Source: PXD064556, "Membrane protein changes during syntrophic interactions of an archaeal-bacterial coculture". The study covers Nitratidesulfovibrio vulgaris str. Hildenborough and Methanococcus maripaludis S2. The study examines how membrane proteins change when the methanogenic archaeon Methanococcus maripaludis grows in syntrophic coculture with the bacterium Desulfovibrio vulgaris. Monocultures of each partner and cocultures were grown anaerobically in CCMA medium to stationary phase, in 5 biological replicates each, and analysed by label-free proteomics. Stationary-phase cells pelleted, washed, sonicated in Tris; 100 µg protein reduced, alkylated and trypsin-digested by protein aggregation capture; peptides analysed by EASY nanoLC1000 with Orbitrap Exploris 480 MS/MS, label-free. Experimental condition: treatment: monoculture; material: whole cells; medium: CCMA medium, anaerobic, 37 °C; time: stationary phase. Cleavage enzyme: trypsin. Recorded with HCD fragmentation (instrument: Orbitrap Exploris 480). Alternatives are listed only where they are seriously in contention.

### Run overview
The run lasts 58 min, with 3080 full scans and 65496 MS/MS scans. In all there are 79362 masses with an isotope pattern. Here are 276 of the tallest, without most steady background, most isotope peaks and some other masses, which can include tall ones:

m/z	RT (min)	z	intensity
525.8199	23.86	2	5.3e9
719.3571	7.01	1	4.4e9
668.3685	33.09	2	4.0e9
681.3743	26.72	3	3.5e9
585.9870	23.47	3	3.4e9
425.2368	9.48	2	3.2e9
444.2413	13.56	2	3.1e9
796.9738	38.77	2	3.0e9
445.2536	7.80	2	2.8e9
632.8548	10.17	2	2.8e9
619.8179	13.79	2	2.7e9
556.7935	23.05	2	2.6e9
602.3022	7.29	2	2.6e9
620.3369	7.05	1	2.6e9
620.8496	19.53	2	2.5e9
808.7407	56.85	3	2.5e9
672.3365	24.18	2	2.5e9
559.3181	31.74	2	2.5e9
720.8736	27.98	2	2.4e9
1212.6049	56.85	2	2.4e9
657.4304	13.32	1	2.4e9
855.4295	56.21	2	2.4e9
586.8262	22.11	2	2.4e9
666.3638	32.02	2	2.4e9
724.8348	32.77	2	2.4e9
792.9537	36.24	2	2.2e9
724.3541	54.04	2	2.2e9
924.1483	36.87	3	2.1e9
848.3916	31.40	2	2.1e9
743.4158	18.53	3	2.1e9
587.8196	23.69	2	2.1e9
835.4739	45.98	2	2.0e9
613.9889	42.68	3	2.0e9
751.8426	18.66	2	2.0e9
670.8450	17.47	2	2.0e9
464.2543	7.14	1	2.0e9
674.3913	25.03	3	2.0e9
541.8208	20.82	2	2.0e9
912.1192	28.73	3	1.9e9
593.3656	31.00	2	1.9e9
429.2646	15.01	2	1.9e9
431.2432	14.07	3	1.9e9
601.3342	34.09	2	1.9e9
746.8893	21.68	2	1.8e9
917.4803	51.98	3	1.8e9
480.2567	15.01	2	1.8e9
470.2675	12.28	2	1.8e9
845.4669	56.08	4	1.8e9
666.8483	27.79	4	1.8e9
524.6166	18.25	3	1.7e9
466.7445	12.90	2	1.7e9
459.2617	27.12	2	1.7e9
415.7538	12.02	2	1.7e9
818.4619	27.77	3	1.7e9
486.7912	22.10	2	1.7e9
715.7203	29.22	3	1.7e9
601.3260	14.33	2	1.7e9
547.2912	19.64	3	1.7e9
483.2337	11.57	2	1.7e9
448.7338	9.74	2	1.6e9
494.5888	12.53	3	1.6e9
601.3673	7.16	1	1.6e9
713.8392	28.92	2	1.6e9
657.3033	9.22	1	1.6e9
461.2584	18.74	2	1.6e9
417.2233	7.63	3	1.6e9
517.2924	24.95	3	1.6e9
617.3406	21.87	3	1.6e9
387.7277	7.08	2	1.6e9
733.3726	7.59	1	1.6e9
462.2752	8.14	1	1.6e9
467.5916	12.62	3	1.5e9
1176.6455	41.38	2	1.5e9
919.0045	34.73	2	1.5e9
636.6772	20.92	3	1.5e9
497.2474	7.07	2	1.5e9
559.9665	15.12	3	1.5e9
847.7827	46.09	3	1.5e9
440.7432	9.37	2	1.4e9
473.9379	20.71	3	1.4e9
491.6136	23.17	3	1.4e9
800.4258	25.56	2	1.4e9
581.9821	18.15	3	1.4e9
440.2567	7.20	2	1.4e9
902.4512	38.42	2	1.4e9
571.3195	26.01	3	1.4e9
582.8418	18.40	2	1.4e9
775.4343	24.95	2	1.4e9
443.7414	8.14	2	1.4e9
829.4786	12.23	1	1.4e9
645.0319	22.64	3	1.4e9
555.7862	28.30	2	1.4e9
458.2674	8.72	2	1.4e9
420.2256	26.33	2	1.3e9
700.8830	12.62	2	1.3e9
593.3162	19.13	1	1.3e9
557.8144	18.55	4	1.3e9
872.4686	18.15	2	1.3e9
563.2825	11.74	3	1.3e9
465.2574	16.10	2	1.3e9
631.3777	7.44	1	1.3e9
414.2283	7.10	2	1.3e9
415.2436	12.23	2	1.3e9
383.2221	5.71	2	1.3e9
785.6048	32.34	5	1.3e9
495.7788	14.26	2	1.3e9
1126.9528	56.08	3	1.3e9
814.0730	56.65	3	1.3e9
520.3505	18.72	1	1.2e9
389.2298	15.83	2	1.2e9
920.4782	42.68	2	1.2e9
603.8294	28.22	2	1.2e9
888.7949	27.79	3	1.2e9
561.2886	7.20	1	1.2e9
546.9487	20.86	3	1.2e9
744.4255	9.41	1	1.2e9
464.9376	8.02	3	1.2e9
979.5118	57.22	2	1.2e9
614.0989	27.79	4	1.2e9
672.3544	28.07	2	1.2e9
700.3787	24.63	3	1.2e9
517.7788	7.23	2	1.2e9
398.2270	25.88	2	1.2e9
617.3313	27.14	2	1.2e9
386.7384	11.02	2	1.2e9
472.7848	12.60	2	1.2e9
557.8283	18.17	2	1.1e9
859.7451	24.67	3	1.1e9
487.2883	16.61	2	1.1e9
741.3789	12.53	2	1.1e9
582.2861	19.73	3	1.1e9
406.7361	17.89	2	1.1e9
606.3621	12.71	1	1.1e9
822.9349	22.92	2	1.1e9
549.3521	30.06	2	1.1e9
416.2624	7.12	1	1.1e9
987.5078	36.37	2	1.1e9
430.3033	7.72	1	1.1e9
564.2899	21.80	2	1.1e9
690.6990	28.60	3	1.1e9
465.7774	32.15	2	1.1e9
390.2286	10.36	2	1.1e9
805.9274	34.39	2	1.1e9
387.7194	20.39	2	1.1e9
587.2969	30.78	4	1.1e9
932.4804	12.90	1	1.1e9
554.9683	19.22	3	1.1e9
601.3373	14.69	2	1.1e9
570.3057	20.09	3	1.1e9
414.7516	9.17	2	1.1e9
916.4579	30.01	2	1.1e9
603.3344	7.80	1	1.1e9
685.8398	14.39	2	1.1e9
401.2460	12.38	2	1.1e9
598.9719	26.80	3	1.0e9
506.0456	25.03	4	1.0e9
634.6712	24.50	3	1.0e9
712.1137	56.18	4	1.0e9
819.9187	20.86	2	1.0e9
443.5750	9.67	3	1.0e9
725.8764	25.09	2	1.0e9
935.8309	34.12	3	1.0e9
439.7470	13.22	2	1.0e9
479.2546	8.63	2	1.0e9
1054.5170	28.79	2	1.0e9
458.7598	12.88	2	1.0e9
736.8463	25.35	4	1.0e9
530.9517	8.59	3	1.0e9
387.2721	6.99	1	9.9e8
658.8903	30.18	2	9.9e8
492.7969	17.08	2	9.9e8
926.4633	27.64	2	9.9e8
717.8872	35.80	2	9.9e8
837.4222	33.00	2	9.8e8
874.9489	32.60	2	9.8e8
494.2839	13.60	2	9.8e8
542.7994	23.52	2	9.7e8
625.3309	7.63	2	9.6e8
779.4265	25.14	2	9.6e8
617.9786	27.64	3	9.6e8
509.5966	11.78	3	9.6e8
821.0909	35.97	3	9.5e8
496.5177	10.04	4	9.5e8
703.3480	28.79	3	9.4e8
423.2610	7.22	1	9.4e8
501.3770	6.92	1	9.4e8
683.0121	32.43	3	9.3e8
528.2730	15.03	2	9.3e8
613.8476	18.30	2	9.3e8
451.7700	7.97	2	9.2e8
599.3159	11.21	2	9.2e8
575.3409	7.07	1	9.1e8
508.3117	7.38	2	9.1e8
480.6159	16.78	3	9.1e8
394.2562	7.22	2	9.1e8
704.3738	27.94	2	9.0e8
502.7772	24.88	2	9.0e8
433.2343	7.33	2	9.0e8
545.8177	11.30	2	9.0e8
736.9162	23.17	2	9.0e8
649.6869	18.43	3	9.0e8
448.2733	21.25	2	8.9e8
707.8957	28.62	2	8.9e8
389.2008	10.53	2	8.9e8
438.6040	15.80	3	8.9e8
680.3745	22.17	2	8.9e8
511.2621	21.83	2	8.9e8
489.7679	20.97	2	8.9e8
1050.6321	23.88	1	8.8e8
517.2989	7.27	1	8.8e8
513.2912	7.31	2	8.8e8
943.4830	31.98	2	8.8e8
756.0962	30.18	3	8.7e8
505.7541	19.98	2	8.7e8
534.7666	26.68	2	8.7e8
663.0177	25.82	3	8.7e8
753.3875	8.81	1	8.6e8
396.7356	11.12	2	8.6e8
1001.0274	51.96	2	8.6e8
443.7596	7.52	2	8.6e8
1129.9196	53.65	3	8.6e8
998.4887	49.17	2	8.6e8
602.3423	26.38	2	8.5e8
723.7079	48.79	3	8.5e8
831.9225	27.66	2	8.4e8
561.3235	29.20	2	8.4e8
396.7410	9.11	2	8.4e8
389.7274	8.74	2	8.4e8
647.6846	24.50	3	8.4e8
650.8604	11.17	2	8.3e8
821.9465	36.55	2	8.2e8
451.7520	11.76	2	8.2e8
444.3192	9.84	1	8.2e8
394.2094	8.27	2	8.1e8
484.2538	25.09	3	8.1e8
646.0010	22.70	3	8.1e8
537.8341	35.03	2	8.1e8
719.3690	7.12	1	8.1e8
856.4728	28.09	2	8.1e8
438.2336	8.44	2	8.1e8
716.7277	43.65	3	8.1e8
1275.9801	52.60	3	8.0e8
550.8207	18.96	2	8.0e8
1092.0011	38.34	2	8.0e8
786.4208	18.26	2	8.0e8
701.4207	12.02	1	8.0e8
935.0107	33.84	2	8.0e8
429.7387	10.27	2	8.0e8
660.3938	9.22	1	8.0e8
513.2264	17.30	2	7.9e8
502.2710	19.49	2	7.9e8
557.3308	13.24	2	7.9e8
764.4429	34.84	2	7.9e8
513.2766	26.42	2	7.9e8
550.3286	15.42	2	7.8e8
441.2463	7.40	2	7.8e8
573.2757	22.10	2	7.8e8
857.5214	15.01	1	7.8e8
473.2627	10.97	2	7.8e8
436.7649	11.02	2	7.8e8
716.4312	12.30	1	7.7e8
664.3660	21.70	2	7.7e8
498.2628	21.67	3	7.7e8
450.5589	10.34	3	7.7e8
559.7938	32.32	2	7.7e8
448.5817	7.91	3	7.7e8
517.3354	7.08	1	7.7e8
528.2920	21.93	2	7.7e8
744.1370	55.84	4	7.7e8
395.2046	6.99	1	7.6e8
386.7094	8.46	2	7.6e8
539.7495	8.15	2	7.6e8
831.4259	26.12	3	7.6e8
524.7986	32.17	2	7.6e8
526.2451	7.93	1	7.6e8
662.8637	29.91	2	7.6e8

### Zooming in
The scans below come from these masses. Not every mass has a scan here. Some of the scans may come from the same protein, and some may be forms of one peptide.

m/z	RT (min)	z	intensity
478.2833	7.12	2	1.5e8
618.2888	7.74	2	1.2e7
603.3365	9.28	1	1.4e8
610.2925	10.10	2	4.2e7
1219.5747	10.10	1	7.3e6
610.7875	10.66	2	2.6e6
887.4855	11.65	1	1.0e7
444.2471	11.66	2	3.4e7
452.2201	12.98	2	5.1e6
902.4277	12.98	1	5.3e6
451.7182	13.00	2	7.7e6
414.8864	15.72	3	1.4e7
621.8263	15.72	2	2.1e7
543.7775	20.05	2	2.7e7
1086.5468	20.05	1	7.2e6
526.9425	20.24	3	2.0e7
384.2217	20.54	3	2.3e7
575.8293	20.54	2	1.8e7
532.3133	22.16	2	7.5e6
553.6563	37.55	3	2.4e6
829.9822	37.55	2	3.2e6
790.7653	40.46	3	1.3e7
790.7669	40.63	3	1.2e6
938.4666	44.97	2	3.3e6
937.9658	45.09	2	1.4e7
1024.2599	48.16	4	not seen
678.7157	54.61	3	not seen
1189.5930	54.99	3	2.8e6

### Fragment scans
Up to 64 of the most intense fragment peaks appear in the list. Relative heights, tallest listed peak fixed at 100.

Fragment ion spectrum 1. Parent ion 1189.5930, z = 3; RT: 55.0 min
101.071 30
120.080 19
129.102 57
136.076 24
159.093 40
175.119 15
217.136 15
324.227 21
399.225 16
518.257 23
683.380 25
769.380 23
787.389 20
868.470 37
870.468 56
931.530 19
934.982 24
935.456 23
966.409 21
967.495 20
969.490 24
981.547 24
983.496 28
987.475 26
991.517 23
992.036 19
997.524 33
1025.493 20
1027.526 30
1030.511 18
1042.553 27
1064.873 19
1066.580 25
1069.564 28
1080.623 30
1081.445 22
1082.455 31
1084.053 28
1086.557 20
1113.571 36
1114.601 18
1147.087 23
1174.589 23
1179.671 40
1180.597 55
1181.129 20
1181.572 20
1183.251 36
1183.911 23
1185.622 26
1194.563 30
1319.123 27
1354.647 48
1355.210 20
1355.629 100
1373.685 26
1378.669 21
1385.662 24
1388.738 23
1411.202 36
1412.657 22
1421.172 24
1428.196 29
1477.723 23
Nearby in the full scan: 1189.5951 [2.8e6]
Top candidate: none found

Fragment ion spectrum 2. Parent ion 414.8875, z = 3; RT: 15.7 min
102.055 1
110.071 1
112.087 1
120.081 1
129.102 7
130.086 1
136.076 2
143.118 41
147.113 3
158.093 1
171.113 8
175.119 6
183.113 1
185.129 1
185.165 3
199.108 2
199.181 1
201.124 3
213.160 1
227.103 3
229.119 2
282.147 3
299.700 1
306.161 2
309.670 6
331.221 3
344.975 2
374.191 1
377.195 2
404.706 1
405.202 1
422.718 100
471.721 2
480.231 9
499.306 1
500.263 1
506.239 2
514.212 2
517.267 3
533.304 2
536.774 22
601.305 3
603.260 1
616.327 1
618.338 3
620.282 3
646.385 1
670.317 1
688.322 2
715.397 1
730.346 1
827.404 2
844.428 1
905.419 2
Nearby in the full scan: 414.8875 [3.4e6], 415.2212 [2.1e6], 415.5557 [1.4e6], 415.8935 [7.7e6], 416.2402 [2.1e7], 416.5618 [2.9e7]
Top candidate: GILDPETGERR (confident, 99%)
Protein: Phosphoribosylformylglycinamidine synthase subunit PurL (purL, Q6M0T9)
Peaks accounted for:
422.718  y7²⁺
143.118  a2
536.774  y9²⁺
480.231  y8²⁺
171.113  b2
175.119  y1
309.670  y5²⁺
331.221  y2
227.103  PE internal
601.305  y5-NH3
618.338  y5
201.124  LD-CO internal
199.108  PE-CO internal
514.212  PETGE internal
229.119  LD internal
471.721  y8-NH3²⁺
827.404  y7-NH3
730.346  y6-NH3
670.317  PETGER internal
374.191  y6²⁺
158.093  y1-NH3
102.055  imm. E
500.263  y4-NH3
112.087  imm. R-NH3
844.428  y7

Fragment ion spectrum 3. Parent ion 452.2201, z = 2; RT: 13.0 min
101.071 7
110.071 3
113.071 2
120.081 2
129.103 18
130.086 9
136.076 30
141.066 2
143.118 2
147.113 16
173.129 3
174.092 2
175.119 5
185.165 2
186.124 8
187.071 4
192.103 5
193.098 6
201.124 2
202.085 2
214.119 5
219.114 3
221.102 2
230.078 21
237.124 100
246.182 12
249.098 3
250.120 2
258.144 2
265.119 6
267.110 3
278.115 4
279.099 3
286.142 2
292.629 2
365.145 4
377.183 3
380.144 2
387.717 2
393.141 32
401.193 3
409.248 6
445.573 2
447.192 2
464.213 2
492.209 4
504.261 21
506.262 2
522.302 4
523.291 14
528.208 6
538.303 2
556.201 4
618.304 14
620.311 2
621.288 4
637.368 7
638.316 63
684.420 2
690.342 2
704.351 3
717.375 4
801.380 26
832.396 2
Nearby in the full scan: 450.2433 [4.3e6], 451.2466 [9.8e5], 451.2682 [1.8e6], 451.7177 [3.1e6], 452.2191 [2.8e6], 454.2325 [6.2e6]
Top candidate: TYDNYVK picked at isotope +1 (confident, 99%)
Protein: Phosphoribosylformylglycinamidine synthase subunit PurL (purL, Q6M0T9)
Peaks accounted for:
237.124  a2
638.316  y5
393.141  YDN internal
136.076  imm. Y
801.380  y6
230.078  DN internal
129.103  y1-H2O
147.113  y1
523.291  y4
246.182  y2
130.086  y1-NH3
409.248  y3
265.119  b2
492.209  DNYV internal
278.115  NY internal
621.288  y5-NH3
401.193  y6²⁺
377.183  NYV internal
279.099  YD internal
506.262  y4-NH3
202.085  DN-CO internal
620.311  y5-H2O
250.120  NY-CO internal
380.144  b3

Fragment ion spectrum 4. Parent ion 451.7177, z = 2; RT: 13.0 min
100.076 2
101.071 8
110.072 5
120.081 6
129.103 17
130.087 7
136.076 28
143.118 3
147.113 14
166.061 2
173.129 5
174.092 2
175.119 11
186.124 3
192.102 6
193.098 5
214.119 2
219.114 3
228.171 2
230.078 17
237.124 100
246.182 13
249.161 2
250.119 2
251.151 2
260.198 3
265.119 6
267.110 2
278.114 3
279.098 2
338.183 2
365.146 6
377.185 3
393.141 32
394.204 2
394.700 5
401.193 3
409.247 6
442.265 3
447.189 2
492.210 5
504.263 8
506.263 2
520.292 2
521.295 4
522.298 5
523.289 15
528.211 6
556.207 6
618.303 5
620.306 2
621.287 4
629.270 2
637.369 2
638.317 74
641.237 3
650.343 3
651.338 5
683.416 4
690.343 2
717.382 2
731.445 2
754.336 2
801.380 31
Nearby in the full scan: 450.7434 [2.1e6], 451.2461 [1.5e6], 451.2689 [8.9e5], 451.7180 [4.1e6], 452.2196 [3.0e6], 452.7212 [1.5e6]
Top candidate: TYDNYVK (confident, 99%)
Protein: Phosphoribosylformylglycinamidine synthase subunit PurL (purL, Q6M0T9)
Peaks accounted for:
237.124  a2
638.317  y5
393.141  YDN internal
801.380  y6
136.076  imm. Y
129.103  y1-H2O
230.078  DN internal
523.289  y4
147.113  y1
246.182  y2
130.087  y1-NH3
265.119  b2
556.207  YDNY internal
409.247  y3
492.210  DNYV internal
621.287  y5-NH3
401.193  y6²⁺
278.114  NY internal
377.185  NYV internal
506.263  y4-NH3
250.119  NY-CO internal
620.306  y5-H2O
228.171  y2-H2O
279.098  YD internal

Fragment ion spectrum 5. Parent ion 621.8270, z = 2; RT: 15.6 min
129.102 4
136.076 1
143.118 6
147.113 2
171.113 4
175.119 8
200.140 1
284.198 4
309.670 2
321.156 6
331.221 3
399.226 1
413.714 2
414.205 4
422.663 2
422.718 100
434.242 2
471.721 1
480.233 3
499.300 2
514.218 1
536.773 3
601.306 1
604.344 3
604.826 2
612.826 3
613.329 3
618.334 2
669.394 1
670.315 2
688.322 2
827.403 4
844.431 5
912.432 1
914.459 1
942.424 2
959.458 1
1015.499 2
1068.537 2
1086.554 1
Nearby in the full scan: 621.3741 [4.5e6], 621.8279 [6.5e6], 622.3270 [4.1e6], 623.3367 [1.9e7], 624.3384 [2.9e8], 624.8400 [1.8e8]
Same neutral mass as scan 2, in a different charge state and at about the same time. Recurring here: scan 2's y1, y2, y5, y5²⁺, y7, y7²⁺, y8²⁺ and y9²⁺.
Top candidate: GILDPETGERR (confident, 99%)
Protein: Phosphoribosylformylglycinamidine synthase subunit PurL (purL, Q6M0T9)
Peaks accounted for:
422.718  y7²⁺
175.119  y1
143.118  a2
844.431  y7
284.198  b3
827.403  y7-NH3
414.205  y7-NH3²⁺
171.113  b2
331.221  y2
536.773  y9²⁺
613.329  p-H2O²⁺+i
480.233  y8²⁺
612.826  p-H2O²⁺
309.670  y5²⁺
618.334  y5
942.424  y8-NH3
670.315  PETGER internal
413.714  y7-H2O²⁺
1068.537  b10
514.218  PETGE internal
471.721  y8-NH3²⁺
959.458  y8
912.432  b9
601.306  y5-NH3
399.226  b4

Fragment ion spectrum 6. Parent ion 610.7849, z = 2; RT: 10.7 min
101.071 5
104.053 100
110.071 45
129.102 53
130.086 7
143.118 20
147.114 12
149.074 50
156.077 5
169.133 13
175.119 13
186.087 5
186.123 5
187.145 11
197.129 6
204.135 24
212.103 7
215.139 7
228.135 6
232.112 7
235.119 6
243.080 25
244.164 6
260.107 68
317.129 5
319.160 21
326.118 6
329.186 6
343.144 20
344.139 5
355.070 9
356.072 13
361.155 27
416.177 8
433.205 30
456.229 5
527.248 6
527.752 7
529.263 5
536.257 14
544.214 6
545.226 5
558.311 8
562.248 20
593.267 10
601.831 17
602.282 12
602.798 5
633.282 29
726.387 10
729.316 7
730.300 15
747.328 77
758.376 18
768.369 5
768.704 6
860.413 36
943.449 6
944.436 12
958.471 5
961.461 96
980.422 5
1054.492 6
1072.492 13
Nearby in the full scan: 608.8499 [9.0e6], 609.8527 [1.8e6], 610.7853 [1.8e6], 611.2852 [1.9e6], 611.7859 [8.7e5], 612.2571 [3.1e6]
Top candidate: MQTINAENN[Deamidated]GK (confident, 99%)
Protein: Phosphoribosylformylglycinamidine synthase subunit PurL (purL, Q6M0T9)
Peaks accounted for:
104.053  imm. M
961.461  y9
747.328  y7
260.107  b2
129.102  y1-H2O
860.413  y8
433.205  y4
633.282  y6
361.155  b3
243.080  b2-NH3
204.135  y2
319.160  y3
343.144  b3-H2O
562.248  y5
730.300  y7-NH3
536.257  y10-H2O²⁺
1072.492  y10-NH3
147.114  y1
944.436  y9-NH3
187.145  TI-CO internal
416.177  y4-NH3
729.316  y7-H2O
215.139  TI internal
232.112  a2
130.086  y1-NH3
943.449  y9-H2O
197.129  TI-H2O internal
228.135  IN internal
545.226  y5-NH3
456.229  b4-H2O
101.071  imm. Q
186.123  y2-H2O
186.087  NA internal

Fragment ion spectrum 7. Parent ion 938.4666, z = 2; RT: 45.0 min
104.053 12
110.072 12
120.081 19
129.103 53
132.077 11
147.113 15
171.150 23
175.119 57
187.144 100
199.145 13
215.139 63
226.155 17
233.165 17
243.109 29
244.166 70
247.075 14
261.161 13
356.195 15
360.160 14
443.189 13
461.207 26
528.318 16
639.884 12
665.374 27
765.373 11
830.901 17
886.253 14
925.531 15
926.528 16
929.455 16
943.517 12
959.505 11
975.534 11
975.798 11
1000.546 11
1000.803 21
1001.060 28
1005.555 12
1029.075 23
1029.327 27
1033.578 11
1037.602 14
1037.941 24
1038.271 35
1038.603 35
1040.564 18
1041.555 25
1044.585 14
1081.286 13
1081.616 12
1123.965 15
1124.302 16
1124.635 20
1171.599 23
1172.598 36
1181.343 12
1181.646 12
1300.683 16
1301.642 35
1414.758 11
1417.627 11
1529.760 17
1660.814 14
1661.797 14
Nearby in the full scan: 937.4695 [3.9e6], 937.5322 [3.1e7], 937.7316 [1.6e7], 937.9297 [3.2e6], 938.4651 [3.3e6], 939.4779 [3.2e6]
Top candidate: TIMDLNM[Oxidation]DFLHNGLPK picked at isotope +1 (probable, 90%)
Protein: a variant or close relative of Phosphoribosylformylglycinamidine synthase subunit PurL (purL, Q6M0T9)
Peaks accounted for:
187.144  a2
244.166  y2
215.139  b2
129.103  y1-H2O
1301.642  y11
665.374  y6
461.207  b4
120.081  imm. F
1040.564  y9
830.901  y14²⁺
1529.760  y13
226.155  y2-H2O
929.455  p-NH3²⁺
528.318  y5
926.528  y8+i
147.113  y1
925.531  y8
360.160  IMD internal
1660.814  y14
443.189  b4-H2O
104.053  imm. M
110.072  imm. H
765.373  y13²⁺

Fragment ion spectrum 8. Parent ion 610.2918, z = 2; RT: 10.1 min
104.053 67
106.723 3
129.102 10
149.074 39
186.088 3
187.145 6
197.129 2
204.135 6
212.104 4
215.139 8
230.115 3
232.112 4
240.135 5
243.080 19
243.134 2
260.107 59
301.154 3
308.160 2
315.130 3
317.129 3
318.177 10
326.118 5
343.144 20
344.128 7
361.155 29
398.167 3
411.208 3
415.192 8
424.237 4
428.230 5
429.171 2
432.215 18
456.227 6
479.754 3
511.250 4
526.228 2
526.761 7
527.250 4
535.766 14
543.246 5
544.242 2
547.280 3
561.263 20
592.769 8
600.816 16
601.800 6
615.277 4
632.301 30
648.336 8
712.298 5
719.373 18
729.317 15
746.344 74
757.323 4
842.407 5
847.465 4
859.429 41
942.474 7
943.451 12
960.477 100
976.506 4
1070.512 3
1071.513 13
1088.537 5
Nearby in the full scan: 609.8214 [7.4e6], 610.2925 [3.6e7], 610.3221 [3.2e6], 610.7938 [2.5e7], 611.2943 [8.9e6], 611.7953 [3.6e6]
Compared with scan 6, the neutral mass is about 0.99 Da lighter. Recurring here: that scan's b2, b3 and y2. Shifted by that mass: that scan's y3 to 318.177, y5 to 561.263, y6 to 632.301, y7 to 746.344, y8 to 859.429.
Top candidate: MQTINAENNGK (confident, 99%)
Protein: Phosphoribosylformylglycinamidine synthase subunit PurL (purL, Q6M0T9)
Peaks accounted for:
960.477  y9
746.344  y7
104.053  imm. M
260.107  b2
859.429  y8
632.301  y6
361.155  b3
561.263  y5
343.144  b3-H2O
243.080  b2-NH3
729.317  y7-NH3
535.766  y10-H2O²⁺
1071.513  y10-NH3
943.451  y9-NH3
129.102  y1-H2O
318.177  y3
215.139  TI internal
415.192  y4-NH3
942.474  y9-H2O
344.128  b3-NH3
187.145  TI-CO internal
204.135  y2
456.227  b4-H2O
1088.537  y10
842.407  y8-NH3
615.277  y6-NH3
212.104  QT-H2O internal
232.112  a2
301.154  y3-NH3
230.115  QT internal
186.088  NA internal
315.130  NAE internal
544.242  y5-NH3
429.171  NAEN internal
197.129  TI-H2O internal
Likely interfering peptide: ELEKATDAVSR, charge 2, m/z 609.82; its peaks: b2 243.134, y6 648.336, y7 719.373, y8 847.465, y9 976.506

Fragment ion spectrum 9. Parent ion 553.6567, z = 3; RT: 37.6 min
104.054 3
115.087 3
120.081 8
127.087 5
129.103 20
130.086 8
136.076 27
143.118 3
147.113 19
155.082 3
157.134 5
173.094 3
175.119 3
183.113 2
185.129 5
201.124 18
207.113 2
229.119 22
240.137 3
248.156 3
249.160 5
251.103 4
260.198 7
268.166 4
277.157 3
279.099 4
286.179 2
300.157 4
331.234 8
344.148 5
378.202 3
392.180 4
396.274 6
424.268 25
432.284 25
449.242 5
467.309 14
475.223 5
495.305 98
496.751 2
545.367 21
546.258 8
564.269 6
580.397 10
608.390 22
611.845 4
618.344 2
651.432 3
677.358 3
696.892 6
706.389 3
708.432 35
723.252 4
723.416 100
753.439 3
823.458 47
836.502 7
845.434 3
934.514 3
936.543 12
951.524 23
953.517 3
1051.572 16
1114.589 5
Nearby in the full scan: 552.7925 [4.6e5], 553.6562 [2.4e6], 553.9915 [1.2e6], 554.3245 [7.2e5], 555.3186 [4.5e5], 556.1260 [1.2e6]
Top candidate: RGPLALDLDYITAIK (confident, 99%)
Protein: Phosphoribosylformylglycinamidine synthase subunit PurL (purL, Q6M0T9)
Peaks accounted for:
723.416  b7
495.305  b5
823.458  y7
708.432  y6
136.076  imm. Y
432.284  y4
424.268  b4
951.524  b9
608.390  b6
229.119  LD internal
545.367  y5
129.103  y1-H2O
147.113  y1
201.124  LD-CO internal
1051.572  y9
467.309  a5
936.543  y8
580.397  a6
331.234  y3
130.086  y1-NH3
260.198  y2
836.502  b8
396.274  a4
157.134  LA-CO internal
344.148  DLD internal
449.242  YITA internal
185.129  LA internal
127.087  GP-CO internal
249.160  YI-CO internal
1114.589  b10
268.166  GPL internal
392.180  LDY internal
251.103  DY-CO internal
300.157  ALD internal
279.099  DY internal
173.094  TA internal
706.389  b7-NH3
155.082  GP internal
378.202  YIT internal
248.156  b5²⁺
277.157  YI internal
286.179  ITA internal
618.344  y11²⁺

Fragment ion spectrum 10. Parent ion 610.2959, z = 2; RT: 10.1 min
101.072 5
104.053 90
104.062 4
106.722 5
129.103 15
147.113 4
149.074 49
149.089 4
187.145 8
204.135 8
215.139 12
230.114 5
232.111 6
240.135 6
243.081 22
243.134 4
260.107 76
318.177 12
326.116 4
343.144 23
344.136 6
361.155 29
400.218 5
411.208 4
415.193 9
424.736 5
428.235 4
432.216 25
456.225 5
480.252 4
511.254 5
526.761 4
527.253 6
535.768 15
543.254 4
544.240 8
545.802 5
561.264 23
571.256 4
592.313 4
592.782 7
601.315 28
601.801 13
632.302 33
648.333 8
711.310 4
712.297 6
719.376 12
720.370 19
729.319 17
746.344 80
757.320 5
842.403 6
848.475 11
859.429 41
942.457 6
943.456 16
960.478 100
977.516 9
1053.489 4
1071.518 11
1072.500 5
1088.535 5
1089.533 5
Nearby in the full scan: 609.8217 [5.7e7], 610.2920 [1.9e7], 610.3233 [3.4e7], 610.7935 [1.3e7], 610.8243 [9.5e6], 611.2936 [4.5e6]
The same precursor as scan 8 and at about the same time. Recurring here: that scan's y2, y3, y5, y6, y7, y8, y9 and y10.
Top candidate: MQTINAENNGK (confident, 99%)
Protein: Phosphoribosylformylglycinamidine synthase subunit PurL (purL, Q6M0T9)
Peaks accounted for:
960.478  y9
104.053  imm. M
746.344  y7
260.107  b2
859.429  y8
632.302  y6
361.155  b3
432.216  y4
343.144  b3-H2O
561.264  y5
243.081  b2-NH3
729.319  y7-NH3
943.456  y9-NH3
129.103  y1-H2O
535.768  y10-H2O²⁺
318.177  y3
215.139  TI internal
1071.518  y10-NH3
415.193  y4-NH3
544.240  y5-NH3
187.145  TI-CO internal
204.135  y2
842.403  y8-NH3
232.111  a2
1089.533  y10+i
1088.535  y10
456.225  b4-H2O
400.218  TINA internal
101.072  imm. Q
230.114  QT internal
571.256  b5-NH3
543.254  y5-H2O
147.113  y1

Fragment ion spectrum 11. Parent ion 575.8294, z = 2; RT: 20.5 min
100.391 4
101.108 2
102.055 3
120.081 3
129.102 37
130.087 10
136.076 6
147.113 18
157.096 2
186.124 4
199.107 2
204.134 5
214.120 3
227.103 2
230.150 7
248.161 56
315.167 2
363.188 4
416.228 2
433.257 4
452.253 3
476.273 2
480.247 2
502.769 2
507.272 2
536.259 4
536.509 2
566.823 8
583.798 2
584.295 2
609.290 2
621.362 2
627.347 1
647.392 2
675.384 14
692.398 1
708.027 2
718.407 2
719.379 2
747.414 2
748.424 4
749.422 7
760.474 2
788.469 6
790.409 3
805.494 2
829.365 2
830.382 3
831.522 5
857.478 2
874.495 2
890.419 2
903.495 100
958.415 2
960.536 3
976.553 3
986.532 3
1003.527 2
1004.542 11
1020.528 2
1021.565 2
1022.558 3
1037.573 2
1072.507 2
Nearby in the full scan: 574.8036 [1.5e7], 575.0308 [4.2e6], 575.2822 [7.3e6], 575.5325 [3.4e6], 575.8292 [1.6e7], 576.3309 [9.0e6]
Top candidate: IYRIEIDTK (confident, 99%)
Protein: Phosphoribosylformylglycinamidine synthase subunit PurL (purL, Q6M0T9)
Peaks accounted for:
903.495  b7
248.161  y2
129.102  y1-H2O
147.113  y1
675.384  b5
1004.542  b8
130.087  y1-NH3
566.823  p-H2O²⁺
230.150  y2-H2O
788.469  b6
136.076  imm. Y
363.188  y3
433.257  b3
986.532  b8-H2O
102.055  imm. E
976.553  a8
452.253  b7²⁺
1037.573  y8
476.273  y4
647.392  a5
416.228  b3-NH3
718.407  y6
760.474  a6
101.108  imm. K
874.495  y7
857.478  y7-NH3

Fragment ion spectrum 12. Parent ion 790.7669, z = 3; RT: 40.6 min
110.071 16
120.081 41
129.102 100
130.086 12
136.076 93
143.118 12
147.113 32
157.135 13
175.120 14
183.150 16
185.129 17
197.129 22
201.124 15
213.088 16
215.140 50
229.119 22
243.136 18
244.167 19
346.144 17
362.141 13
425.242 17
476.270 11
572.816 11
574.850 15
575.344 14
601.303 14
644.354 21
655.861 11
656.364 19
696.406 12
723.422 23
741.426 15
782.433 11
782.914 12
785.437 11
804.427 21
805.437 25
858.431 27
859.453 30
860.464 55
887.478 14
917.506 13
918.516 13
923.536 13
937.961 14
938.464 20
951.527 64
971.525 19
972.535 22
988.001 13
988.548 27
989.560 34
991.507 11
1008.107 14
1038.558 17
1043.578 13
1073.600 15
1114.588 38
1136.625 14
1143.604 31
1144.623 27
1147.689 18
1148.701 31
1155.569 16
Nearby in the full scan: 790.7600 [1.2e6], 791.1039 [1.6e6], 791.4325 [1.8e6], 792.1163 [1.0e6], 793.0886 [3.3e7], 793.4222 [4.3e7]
Compared with scan 9, the neutral mass is about 711.33 Da heavier. Shared peaks include that scan's b7, b9, b10 and y1. Moved by the same mass: that scan's y2 to 971.525 (y7 here), y4 to 1143.604 (y9 here).
Top candidate: RGPLALDLDYITAIKEYYQK (probable, 90%)
Protein: Phosphoribosylformylglycinamidine synthase subunit PurL (purL, Q6M0T9)
Peaks accounted for:
129.102  y1-H2O
136.076  imm. Y
951.527  b9
1114.588  b10
147.113  y1
1143.604  y9
858.431  y6
723.422  b7
972.535  y7+i
656.364  b12-NH3²⁺
971.525  y7
601.303  y4
923.536  a9
130.086  y1-NH3
476.270  b9²⁺
655.861  b12-H2O²⁺

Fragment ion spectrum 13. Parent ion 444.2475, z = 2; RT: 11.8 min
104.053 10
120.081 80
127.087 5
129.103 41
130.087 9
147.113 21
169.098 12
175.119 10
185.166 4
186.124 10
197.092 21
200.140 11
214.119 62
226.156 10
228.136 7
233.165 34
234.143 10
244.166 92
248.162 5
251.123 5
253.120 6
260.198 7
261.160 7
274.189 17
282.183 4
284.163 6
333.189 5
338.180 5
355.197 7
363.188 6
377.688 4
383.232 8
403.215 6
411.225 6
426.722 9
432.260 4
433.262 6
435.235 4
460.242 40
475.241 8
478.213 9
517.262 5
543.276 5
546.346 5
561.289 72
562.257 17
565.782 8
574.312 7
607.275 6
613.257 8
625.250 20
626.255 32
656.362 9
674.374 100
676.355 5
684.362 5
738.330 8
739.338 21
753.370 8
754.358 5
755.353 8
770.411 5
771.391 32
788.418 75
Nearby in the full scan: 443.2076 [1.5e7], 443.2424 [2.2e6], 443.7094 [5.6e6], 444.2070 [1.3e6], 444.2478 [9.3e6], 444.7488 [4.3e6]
Top candidate: VNLTSEPK (confident, 99%)
Protein: Phosphoribosylformylglycinamidine synthase subunit PurL (purL, Q6M0T9)
Peaks accounted for:
674.374  y6
244.166  y2
788.418  y7
561.289  y5
214.119  b2
129.103  y1-H2O
460.242  y4
771.391  y7-NH3
147.113  y1
197.092  b2-NH3
200.140  NL-CO internal
186.124  a2
226.156  y2-H2O
656.362  y6-H2O
130.087  y1-NH3
228.136  NL internal
355.197  y3-H2O
411.225  b4-NH3
770.411  y7-H2O
543.276  y5-H2O

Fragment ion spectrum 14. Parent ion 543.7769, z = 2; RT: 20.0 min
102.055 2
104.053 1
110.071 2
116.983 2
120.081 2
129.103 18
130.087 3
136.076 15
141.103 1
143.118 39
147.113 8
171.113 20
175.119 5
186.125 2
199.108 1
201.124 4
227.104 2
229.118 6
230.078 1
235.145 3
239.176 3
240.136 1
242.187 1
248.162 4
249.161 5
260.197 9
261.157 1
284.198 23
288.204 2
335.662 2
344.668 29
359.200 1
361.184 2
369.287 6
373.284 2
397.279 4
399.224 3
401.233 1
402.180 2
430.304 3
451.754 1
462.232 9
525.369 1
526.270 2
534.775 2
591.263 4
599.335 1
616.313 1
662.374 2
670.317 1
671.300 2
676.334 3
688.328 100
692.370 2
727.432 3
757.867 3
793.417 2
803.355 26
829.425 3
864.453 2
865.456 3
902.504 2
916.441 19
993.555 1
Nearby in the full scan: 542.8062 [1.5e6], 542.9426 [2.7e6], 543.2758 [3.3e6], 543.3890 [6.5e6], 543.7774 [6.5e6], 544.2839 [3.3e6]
Against scan 5, the neutral mass is about 156.10 Da lighter. The peaks in common include that scan's b2, b3, b4 and y1. Moved by the same mass, divided by the ion's charge: scan 5's y5 to 462.232 (y4 here), y7 to 688.328 (y6 here), y7²⁺ to 344.668 (y6²⁺ here), y8 to 803.355 (y7 here), y8²⁺ to 402.180 (y7²⁺ here).
Top candidate: GILDPETGER (confident, 99%)
Protein: Phosphoribosylformylglycinamidine synthase subunit PurL (purL, Q6M0T9)
Peaks accounted for:
688.328  y6
143.118  a2
344.668  y6²⁺
803.355  y7
284.198  b3
171.113  b2
916.441  y8
462.232  y4
229.118  LD internal
175.119  y1
201.124  LD-CO internal
399.224  b4
671.300  y6-NH3
534.775  p-H2O²⁺
361.184  y3
402.180  y7²⁺
102.055  imm. E
227.104  PE internal
335.662  y6-H2O²⁺
199.108  PE-CO internal
670.317  y6-H2O

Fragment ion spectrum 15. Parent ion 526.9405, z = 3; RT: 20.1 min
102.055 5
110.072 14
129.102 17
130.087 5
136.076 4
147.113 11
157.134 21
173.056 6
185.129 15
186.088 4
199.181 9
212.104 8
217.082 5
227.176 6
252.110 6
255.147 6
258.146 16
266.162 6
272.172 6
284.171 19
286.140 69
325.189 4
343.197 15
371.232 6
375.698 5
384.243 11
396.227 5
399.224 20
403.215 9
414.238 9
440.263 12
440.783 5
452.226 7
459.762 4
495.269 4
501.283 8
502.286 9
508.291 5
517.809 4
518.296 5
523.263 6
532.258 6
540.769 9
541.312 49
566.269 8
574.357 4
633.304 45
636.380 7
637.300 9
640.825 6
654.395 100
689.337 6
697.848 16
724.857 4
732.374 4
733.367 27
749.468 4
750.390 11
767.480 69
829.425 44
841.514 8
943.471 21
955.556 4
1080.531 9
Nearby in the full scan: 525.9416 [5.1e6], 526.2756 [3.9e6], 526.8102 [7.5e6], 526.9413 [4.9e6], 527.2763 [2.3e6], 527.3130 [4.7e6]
Top candidate: IANSLHNPVTEMPR (confident, 99%)
Protein: Phosphoribosylformylglycinamidine synthase subunit PurL (purL, Q6M0T9)
Peaks accounted for:
633.304  y5
829.425  y7
733.367  y13²⁺
157.134  a2
943.471  y8
697.848  y12²⁺
185.129  b2
110.072  imm. H
750.390  b7
403.215  y3
540.769  y9²⁺
1080.531  y9
452.226  NSLH internal
532.258  y4
689.337  y12-NH3²⁺
272.172  y2
640.825  y11²⁺
255.147  y2-NH3
375.698  b7²⁺
102.055  imm. E
732.374  y6
724.857  y13-NH3²⁺
Likely interfering peptide: DGLIITGVHK, charge 2, m/z 526.81; its peaks: y1 147.113, b2 173.056, y2 284.171, b3 286.140, b4 399.224, y4 440.263, y5 541.312, y6 654.395, y7 767.480

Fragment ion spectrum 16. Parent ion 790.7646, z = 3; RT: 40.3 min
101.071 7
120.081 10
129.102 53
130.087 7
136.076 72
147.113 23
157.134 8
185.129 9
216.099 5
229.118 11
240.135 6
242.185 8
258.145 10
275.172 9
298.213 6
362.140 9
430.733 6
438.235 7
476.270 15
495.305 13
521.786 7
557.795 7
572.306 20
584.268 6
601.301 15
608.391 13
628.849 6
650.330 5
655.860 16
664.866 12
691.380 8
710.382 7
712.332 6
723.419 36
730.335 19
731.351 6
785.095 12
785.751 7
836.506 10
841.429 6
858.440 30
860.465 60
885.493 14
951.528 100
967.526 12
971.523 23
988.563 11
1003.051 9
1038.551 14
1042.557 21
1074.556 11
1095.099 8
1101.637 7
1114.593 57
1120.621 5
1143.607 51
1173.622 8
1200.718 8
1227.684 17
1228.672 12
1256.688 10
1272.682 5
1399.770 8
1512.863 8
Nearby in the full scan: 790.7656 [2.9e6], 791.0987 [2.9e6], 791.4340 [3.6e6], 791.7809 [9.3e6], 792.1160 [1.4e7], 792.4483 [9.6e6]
The same precursor as scan 12 and at about the same time. Shared peaks include that scan's b9, b9²⁺, b10, y1, y4, y6, y7 and y9.
Top candidate: RGPLALDLDYITAIKEYYQK (confident, 99%)
Protein: Phosphoribosylformylglycinamidine synthase subunit PurL (purL, Q6M0T9)
Peaks accounted for:
951.528  b9
136.076  imm. Y
1114.593  b10
129.102  y1-H2O
1143.607  y9
723.419  b7
858.440  y6
971.523  y7
147.113  y1
1042.557  y8
572.306  y9²⁺
730.335  y5
1227.684  b11
655.860  b12-H2O²⁺
476.270  b9²⁺
601.301  y4
885.493  b16²⁺
495.305  b5
608.391  b6
785.095  p-NH3³⁺
664.866  b12²⁺
229.118  LD internal
836.506  b8
258.145  y2-NH3
1256.688  y10
185.129  LA internal
275.172  y2
1512.863  b14
157.134  LA-CO internal
242.185  IK internal
1399.770  b13
691.380  b13-H2O²⁺
130.087  y1-NH3
101.071  imm. Q
557.795  b10²⁺
521.786  y8²⁺
438.235  y3
710.382  y11²⁺
584.268  y4-NH3
712.332  y5-H2O
628.849  y10²⁺
298.213  LAL internal

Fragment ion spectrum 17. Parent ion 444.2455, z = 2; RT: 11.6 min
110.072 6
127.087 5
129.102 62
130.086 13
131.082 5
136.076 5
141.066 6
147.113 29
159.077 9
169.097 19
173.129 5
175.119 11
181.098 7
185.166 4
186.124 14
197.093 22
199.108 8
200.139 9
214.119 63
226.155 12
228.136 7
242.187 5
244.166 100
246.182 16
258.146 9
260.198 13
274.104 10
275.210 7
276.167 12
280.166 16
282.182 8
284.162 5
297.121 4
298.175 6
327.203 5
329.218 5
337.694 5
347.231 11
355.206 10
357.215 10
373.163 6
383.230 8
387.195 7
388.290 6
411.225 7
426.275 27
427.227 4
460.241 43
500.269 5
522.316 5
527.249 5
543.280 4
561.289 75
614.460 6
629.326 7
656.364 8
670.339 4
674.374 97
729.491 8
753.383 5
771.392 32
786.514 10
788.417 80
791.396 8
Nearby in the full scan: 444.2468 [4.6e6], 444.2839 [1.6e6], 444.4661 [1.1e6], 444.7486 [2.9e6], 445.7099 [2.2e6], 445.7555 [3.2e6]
Same precursor as scan 13 and at about the same time. The peaks in common include scan 13's b2, y1, y2, y4, y5, y6 and y7.
Top candidate: VNLTSEPK (confident, 99%)
Protein: Phosphoribosylformylglycinamidine synthase subunit PurL (purL, Q6M0T9)
Peaks accounted for:
244.166  y2
674.374  y6
788.417  y7
561.289  y5
214.119  b2
129.102  y1-H2O
460.241  y4
771.392  y7-NH3
147.113  y1
197.093  b2-NH3
186.124  a2
130.086  y1-NH3
226.155  y2-H2O
200.139  NL-CO internal
656.364  y6-H2O
228.136  NL internal
411.225  b4-NH3
337.694  y6²⁺
327.203  b3
543.280  y5-H2O

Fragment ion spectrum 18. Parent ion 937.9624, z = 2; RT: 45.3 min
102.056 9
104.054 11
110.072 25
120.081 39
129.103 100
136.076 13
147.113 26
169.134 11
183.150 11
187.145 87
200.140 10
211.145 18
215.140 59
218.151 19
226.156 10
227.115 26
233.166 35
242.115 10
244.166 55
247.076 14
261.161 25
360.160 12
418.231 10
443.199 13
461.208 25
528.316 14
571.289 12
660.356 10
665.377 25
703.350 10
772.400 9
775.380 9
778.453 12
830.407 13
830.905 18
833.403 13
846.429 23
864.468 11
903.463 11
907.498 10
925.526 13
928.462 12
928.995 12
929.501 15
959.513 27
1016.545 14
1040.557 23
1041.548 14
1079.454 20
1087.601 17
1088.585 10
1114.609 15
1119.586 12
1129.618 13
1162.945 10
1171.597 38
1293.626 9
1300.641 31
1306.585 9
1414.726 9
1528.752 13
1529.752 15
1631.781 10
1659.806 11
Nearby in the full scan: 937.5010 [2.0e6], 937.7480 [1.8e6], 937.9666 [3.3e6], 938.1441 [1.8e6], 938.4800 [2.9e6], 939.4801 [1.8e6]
Top candidate: TIMDLNM[Oxidation]DFLHNGLPK (likely, 75%) / TIMDLEMDFLHNGLPK picked at isotope +1 (unlikely, 25%)
Another sequence also explains some of the peaks.
Protein: a variant or close relative of Phosphoribosylformylglycinamidine synthase subunit PurL (purL, Q6M0T9), if the peptide is right
Peaks accounted for (best match):
129.103  y1-H2O
187.145  a2
215.140  b2
244.166  y2
120.081  imm. F
147.113  y1
665.377  y6
461.208  b4
110.072  imm. H
1040.557  y9
1079.454  b9-H2O
830.905  y14²⁺
1529.752  y13
528.316  y5
443.199  b4-H2O
925.526  y8
360.160  IMD internal
778.453  y7
104.054  imm. M
226.156  y2-H2O
1414.726  y12
Likely interfering peptide: FLMDESKDVNINIGEKVSVLNAEIKLADIEAEAK, charge 4, m/z 937.25; its peaks: y2 218.151, b2 261.161, y4 418.231, y6 660.356, y8 846.429, y9 959.513, y10 1087.601

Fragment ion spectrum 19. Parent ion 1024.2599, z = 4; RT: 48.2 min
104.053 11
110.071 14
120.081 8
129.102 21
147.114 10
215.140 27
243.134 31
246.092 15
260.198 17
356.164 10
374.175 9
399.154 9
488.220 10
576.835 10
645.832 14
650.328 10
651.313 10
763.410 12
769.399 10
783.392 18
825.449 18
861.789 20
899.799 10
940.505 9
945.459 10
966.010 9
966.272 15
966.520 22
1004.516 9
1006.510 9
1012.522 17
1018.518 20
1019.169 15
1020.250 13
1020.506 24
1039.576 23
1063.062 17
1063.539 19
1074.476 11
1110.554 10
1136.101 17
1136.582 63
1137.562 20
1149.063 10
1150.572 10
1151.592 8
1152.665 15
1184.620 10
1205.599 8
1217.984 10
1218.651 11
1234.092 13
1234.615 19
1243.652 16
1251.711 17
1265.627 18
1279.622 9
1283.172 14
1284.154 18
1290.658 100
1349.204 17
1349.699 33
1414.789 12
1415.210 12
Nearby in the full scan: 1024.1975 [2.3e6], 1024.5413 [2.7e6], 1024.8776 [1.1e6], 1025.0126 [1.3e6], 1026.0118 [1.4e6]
Top candidate: GFDENNNPIKISVHPTLM[Oxidation]ISALGVIDNIEHTNSMDLK picked at isotope +1 (unlikely, 15%) / GFDENN[Deamidated]NPIKISVHPTLM[Oxidation]ISALGVIDNIEHTNSMDLK (unlikely, 10%) / GFDEN[Deamidated]NNPIKISVHPTLM[Oxidation]ISALGVIDNIEHTNSMDLK (unlikely, 10%) / GFDENNN[Deamidated]PIKISVHPTLM[Oxidation]ISALGVIDNIEHTNSMDLK (unlikely, 10%)
Either deamidation, or the instrument picked a heavier isotope.
Protein: a variant or close relative of Phosphoribosylformylglycinamidine synthase subunit PurL (purL, Q6M0T9), if the peptide is right
Peaks accounted for (best match):
129.102  y1-H2O
783.392  b14²⁺
260.198  y2
110.071  imm. H
104.053  imm. M
651.313  y11²⁺
147.114  y1
945.459  y8
120.081  imm. F

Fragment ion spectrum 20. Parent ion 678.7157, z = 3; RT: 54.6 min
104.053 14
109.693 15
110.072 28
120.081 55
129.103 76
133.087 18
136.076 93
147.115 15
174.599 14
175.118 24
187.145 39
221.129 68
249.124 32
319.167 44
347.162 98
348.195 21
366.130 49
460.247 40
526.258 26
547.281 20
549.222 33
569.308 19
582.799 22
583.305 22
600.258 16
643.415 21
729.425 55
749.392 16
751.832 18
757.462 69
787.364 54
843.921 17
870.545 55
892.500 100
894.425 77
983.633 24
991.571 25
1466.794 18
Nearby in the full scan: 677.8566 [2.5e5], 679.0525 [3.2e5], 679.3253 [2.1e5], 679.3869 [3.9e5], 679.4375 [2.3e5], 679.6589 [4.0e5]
Top candidate: HDVEKIAEELINILIER (probable, 90%)
Protein: Phosphoribosylformylglycinamidine synthase subunit PurL (purL, Q6M0T9)
Peaks accounted for:
757.462  y6
870.545  y7
110.072  imm. H
526.258  b9²⁺
983.633  y8
175.118  y1
583.305  b10²⁺+i
582.799  b10²⁺
643.415  y5

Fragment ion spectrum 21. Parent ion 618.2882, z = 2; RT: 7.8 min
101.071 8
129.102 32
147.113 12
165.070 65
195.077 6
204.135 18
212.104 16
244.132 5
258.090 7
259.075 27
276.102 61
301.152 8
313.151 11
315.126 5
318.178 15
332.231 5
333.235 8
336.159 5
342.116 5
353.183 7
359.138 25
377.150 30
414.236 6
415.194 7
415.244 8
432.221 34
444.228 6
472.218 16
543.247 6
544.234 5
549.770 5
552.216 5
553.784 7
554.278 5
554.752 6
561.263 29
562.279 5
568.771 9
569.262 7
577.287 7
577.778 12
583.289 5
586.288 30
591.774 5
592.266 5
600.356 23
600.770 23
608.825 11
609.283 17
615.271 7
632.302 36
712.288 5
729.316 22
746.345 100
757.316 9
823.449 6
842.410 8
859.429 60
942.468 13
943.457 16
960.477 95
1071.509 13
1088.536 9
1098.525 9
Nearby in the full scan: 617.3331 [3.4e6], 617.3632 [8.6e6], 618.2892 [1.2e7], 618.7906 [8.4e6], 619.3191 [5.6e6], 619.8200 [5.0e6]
Relative to scan 10, the neutral mass is about 15.98 Da heavier. The peaks in common include that scan's y3, y4, y5, y6, y7, y8, y9 and y10. Moved by the same mass: that scan's b3 to 377.150.
Top candidate: M[Oxidation]QTINAENNGK (confident, 99%)
Protein: Phosphoribosylformylglycinamidine synthase subunit PurL (purL, Q6M0T9)
Peaks accounted for:
746.345  y7
960.477  y9
276.102  b2
859.429  y8
632.302  y6
432.221  y4
129.102  y1-H2O
377.150  b3
586.288  p-CH4SO²⁺
561.263  y5
259.075  b2-NH3
359.138  b3-H2O
729.316  y7-NH3
204.135  y2
609.283  p-H2O²⁺
212.104  b2-CH4SO
472.218  b4-H2O
943.457  y9-NH3
318.178  y3
1071.509  y10-NH3
942.468  y9-H2O
147.113  y1
313.151  b3-CH4SO
1088.536  y10
842.410  y8-NH3
101.071  imm. Q
301.152  y3-NH3
415.194  y4-NH3
258.090  b2-H2O
615.271  y6-NH3
544.234  y5-NH3

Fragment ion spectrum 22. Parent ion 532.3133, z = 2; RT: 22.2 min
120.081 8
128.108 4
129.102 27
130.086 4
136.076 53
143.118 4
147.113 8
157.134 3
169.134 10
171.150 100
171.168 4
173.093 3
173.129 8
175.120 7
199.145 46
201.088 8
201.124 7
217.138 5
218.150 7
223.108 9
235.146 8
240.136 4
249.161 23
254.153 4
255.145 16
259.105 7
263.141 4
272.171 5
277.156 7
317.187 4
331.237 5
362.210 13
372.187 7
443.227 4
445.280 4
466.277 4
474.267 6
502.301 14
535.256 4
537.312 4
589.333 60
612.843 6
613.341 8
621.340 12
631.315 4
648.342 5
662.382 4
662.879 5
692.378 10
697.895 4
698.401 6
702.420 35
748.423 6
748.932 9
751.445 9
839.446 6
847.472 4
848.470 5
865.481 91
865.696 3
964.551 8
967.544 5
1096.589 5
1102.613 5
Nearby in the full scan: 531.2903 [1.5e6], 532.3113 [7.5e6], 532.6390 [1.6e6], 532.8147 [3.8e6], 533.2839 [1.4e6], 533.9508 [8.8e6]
Top candidate: VVYLSGNLAK (confident, 99%)
Protein: Phosphoribosylformylglycinamidine synthase subunit PurL (purL, Q6M0T9)
Peaks accounted for:
171.150  a2
865.481  y8
589.333  y6
136.076  imm. Y
199.145  b2
702.420  y7
129.102  y1-H2O
249.161  YL-CO internal
502.301  y5
362.210  b3
147.113  y1
235.146  VY-CO internal
964.551  y9
372.187  LSGN internal
259.105  SGN internal
277.156  YL internal
201.124  y2-NH3
218.150  y2
474.267  y9-NH3²⁺
331.237  y3
130.086  y1-NH3
847.472  y8-H2O
445.280  y4
263.141  VY internal
Likely interfering peptide: VTAVKEKFAFAERV, charge 3, m/z 532.30; its peaks: y5 621.340, y6 692.378, y7 839.446, y8 967.544, y9 1096.589

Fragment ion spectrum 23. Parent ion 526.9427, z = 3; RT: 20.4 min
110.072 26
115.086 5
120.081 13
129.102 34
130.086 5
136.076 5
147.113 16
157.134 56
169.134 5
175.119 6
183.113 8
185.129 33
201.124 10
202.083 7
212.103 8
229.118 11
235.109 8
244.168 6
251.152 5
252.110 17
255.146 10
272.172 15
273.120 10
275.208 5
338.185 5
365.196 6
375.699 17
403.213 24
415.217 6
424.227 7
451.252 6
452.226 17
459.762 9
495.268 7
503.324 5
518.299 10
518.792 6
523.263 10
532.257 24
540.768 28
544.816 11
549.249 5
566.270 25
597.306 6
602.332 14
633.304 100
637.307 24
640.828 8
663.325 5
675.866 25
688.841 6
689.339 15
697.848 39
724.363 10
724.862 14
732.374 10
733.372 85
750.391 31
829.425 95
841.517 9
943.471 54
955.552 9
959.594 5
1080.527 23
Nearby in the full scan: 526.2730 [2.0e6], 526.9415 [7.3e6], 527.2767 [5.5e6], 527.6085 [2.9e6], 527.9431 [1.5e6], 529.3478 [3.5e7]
Same precursor as scan 15 and at about the same time. The peaks in common include that scan's y6, y7, y8, y9, y9²⁺, y11²⁺, y12²⁺ and y13²⁺.
Top candidate: IANSLHNPVTEMPR (confident, 99%)
Protein: Phosphoribosylformylglycinamidine synthase subunit PurL (purL, Q6M0T9)
Peaks accounted for:
633.304  y5
829.425  y7
733.372  y13²⁺
157.134  a2
943.471  y8
697.848  y12²⁺
185.129  b2
750.391  b7
540.768  y9²⁺
110.072  imm. H
532.257  y4
403.213  y3
1080.527  y9
252.110  HN internal
452.226  NSLH internal
375.699  b7²⁺
689.339  y12-NH3²⁺
272.172  y2
724.862  y13-H2O²⁺+i
724.363  y13-H2O²⁺
273.120  ANS internal
255.146  y2-NH3
201.124  SL internal
732.374  y6
640.828  y11²⁺
212.103  NP internal
183.113  SL-H2O internal
424.227  b8²⁺
202.083  NS internal
175.119  y1
415.217  y7²⁺
365.196  LHN internal
688.841  y12-H2O²⁺
597.306  y10²⁺
251.152  LH internal
338.185  SLH internal

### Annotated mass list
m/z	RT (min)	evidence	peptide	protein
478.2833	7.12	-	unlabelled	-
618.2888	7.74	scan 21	M[Oxidation]QTINAENNGK	purL
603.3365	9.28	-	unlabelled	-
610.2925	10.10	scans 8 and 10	MQTINAENNGK	purL
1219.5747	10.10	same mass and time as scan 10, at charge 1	MQTINAENNGK	purL
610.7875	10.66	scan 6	MQTINAENN[Deamidated]GK	purL
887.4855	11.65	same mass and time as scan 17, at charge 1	VNLTSEPK	purL
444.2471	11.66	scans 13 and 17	VNLTSEPK	purL
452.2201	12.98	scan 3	TYDNYVK picked at isotope +1	purL
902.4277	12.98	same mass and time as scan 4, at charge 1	TYDNYVK	purL
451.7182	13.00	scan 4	TYDNYVK	purL
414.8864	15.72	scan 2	GILDPETGERR	purL
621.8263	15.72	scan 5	GILDPETGERR	purL
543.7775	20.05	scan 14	GILDPETGER	purL
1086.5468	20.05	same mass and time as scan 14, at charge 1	GILDPETGER	purL
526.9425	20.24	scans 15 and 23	IANSLHNPVTEMPR	purL
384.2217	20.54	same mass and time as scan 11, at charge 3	IYRIEIDTK	purL
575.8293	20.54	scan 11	IYRIEIDTK	purL
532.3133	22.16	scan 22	VVYLSGNLAK	purL
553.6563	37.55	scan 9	RGPLALDLDYITAIK	purL
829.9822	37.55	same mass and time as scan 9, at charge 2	RGPLALDLDYITAIK	purL
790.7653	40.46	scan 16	RGPLALDLDYITAIKEYYQK	purL
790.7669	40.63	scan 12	RGPLALDLDYITAIKEYYQK	purL
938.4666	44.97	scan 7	TIMDLNM[Oxidation]DFLHNGLPK picked at isotope +1	a variant or close relative of purL
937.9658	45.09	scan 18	TIMDLNM[Oxidation]DFLHNGLPK (uncertain)	a variant or close relative of purL, if the peptide is right
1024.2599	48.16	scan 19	GFDENNNPIKISVHPTLM[Oxidation]ISALGVIDNIEHTNSMDLK picked at isotope +1 (only a guess)	a variant or close relative of purL, if the peptide is right
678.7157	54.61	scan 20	HDVEKIAEELINILIER	purL
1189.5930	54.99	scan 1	unlabelled	-

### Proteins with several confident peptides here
- Scans 2, 3, 4, 5, 6, 7, 8, 9, 10, 11, 12, 13, 14, 15, 16, 17, 20, 21, 22 and 23: 12 peptides of Phosphoribosylformylglycinamidine synthase subunit PurL (purL, Q6M0T9) or of its close relatives. Scans 18 and 19 may belong here too.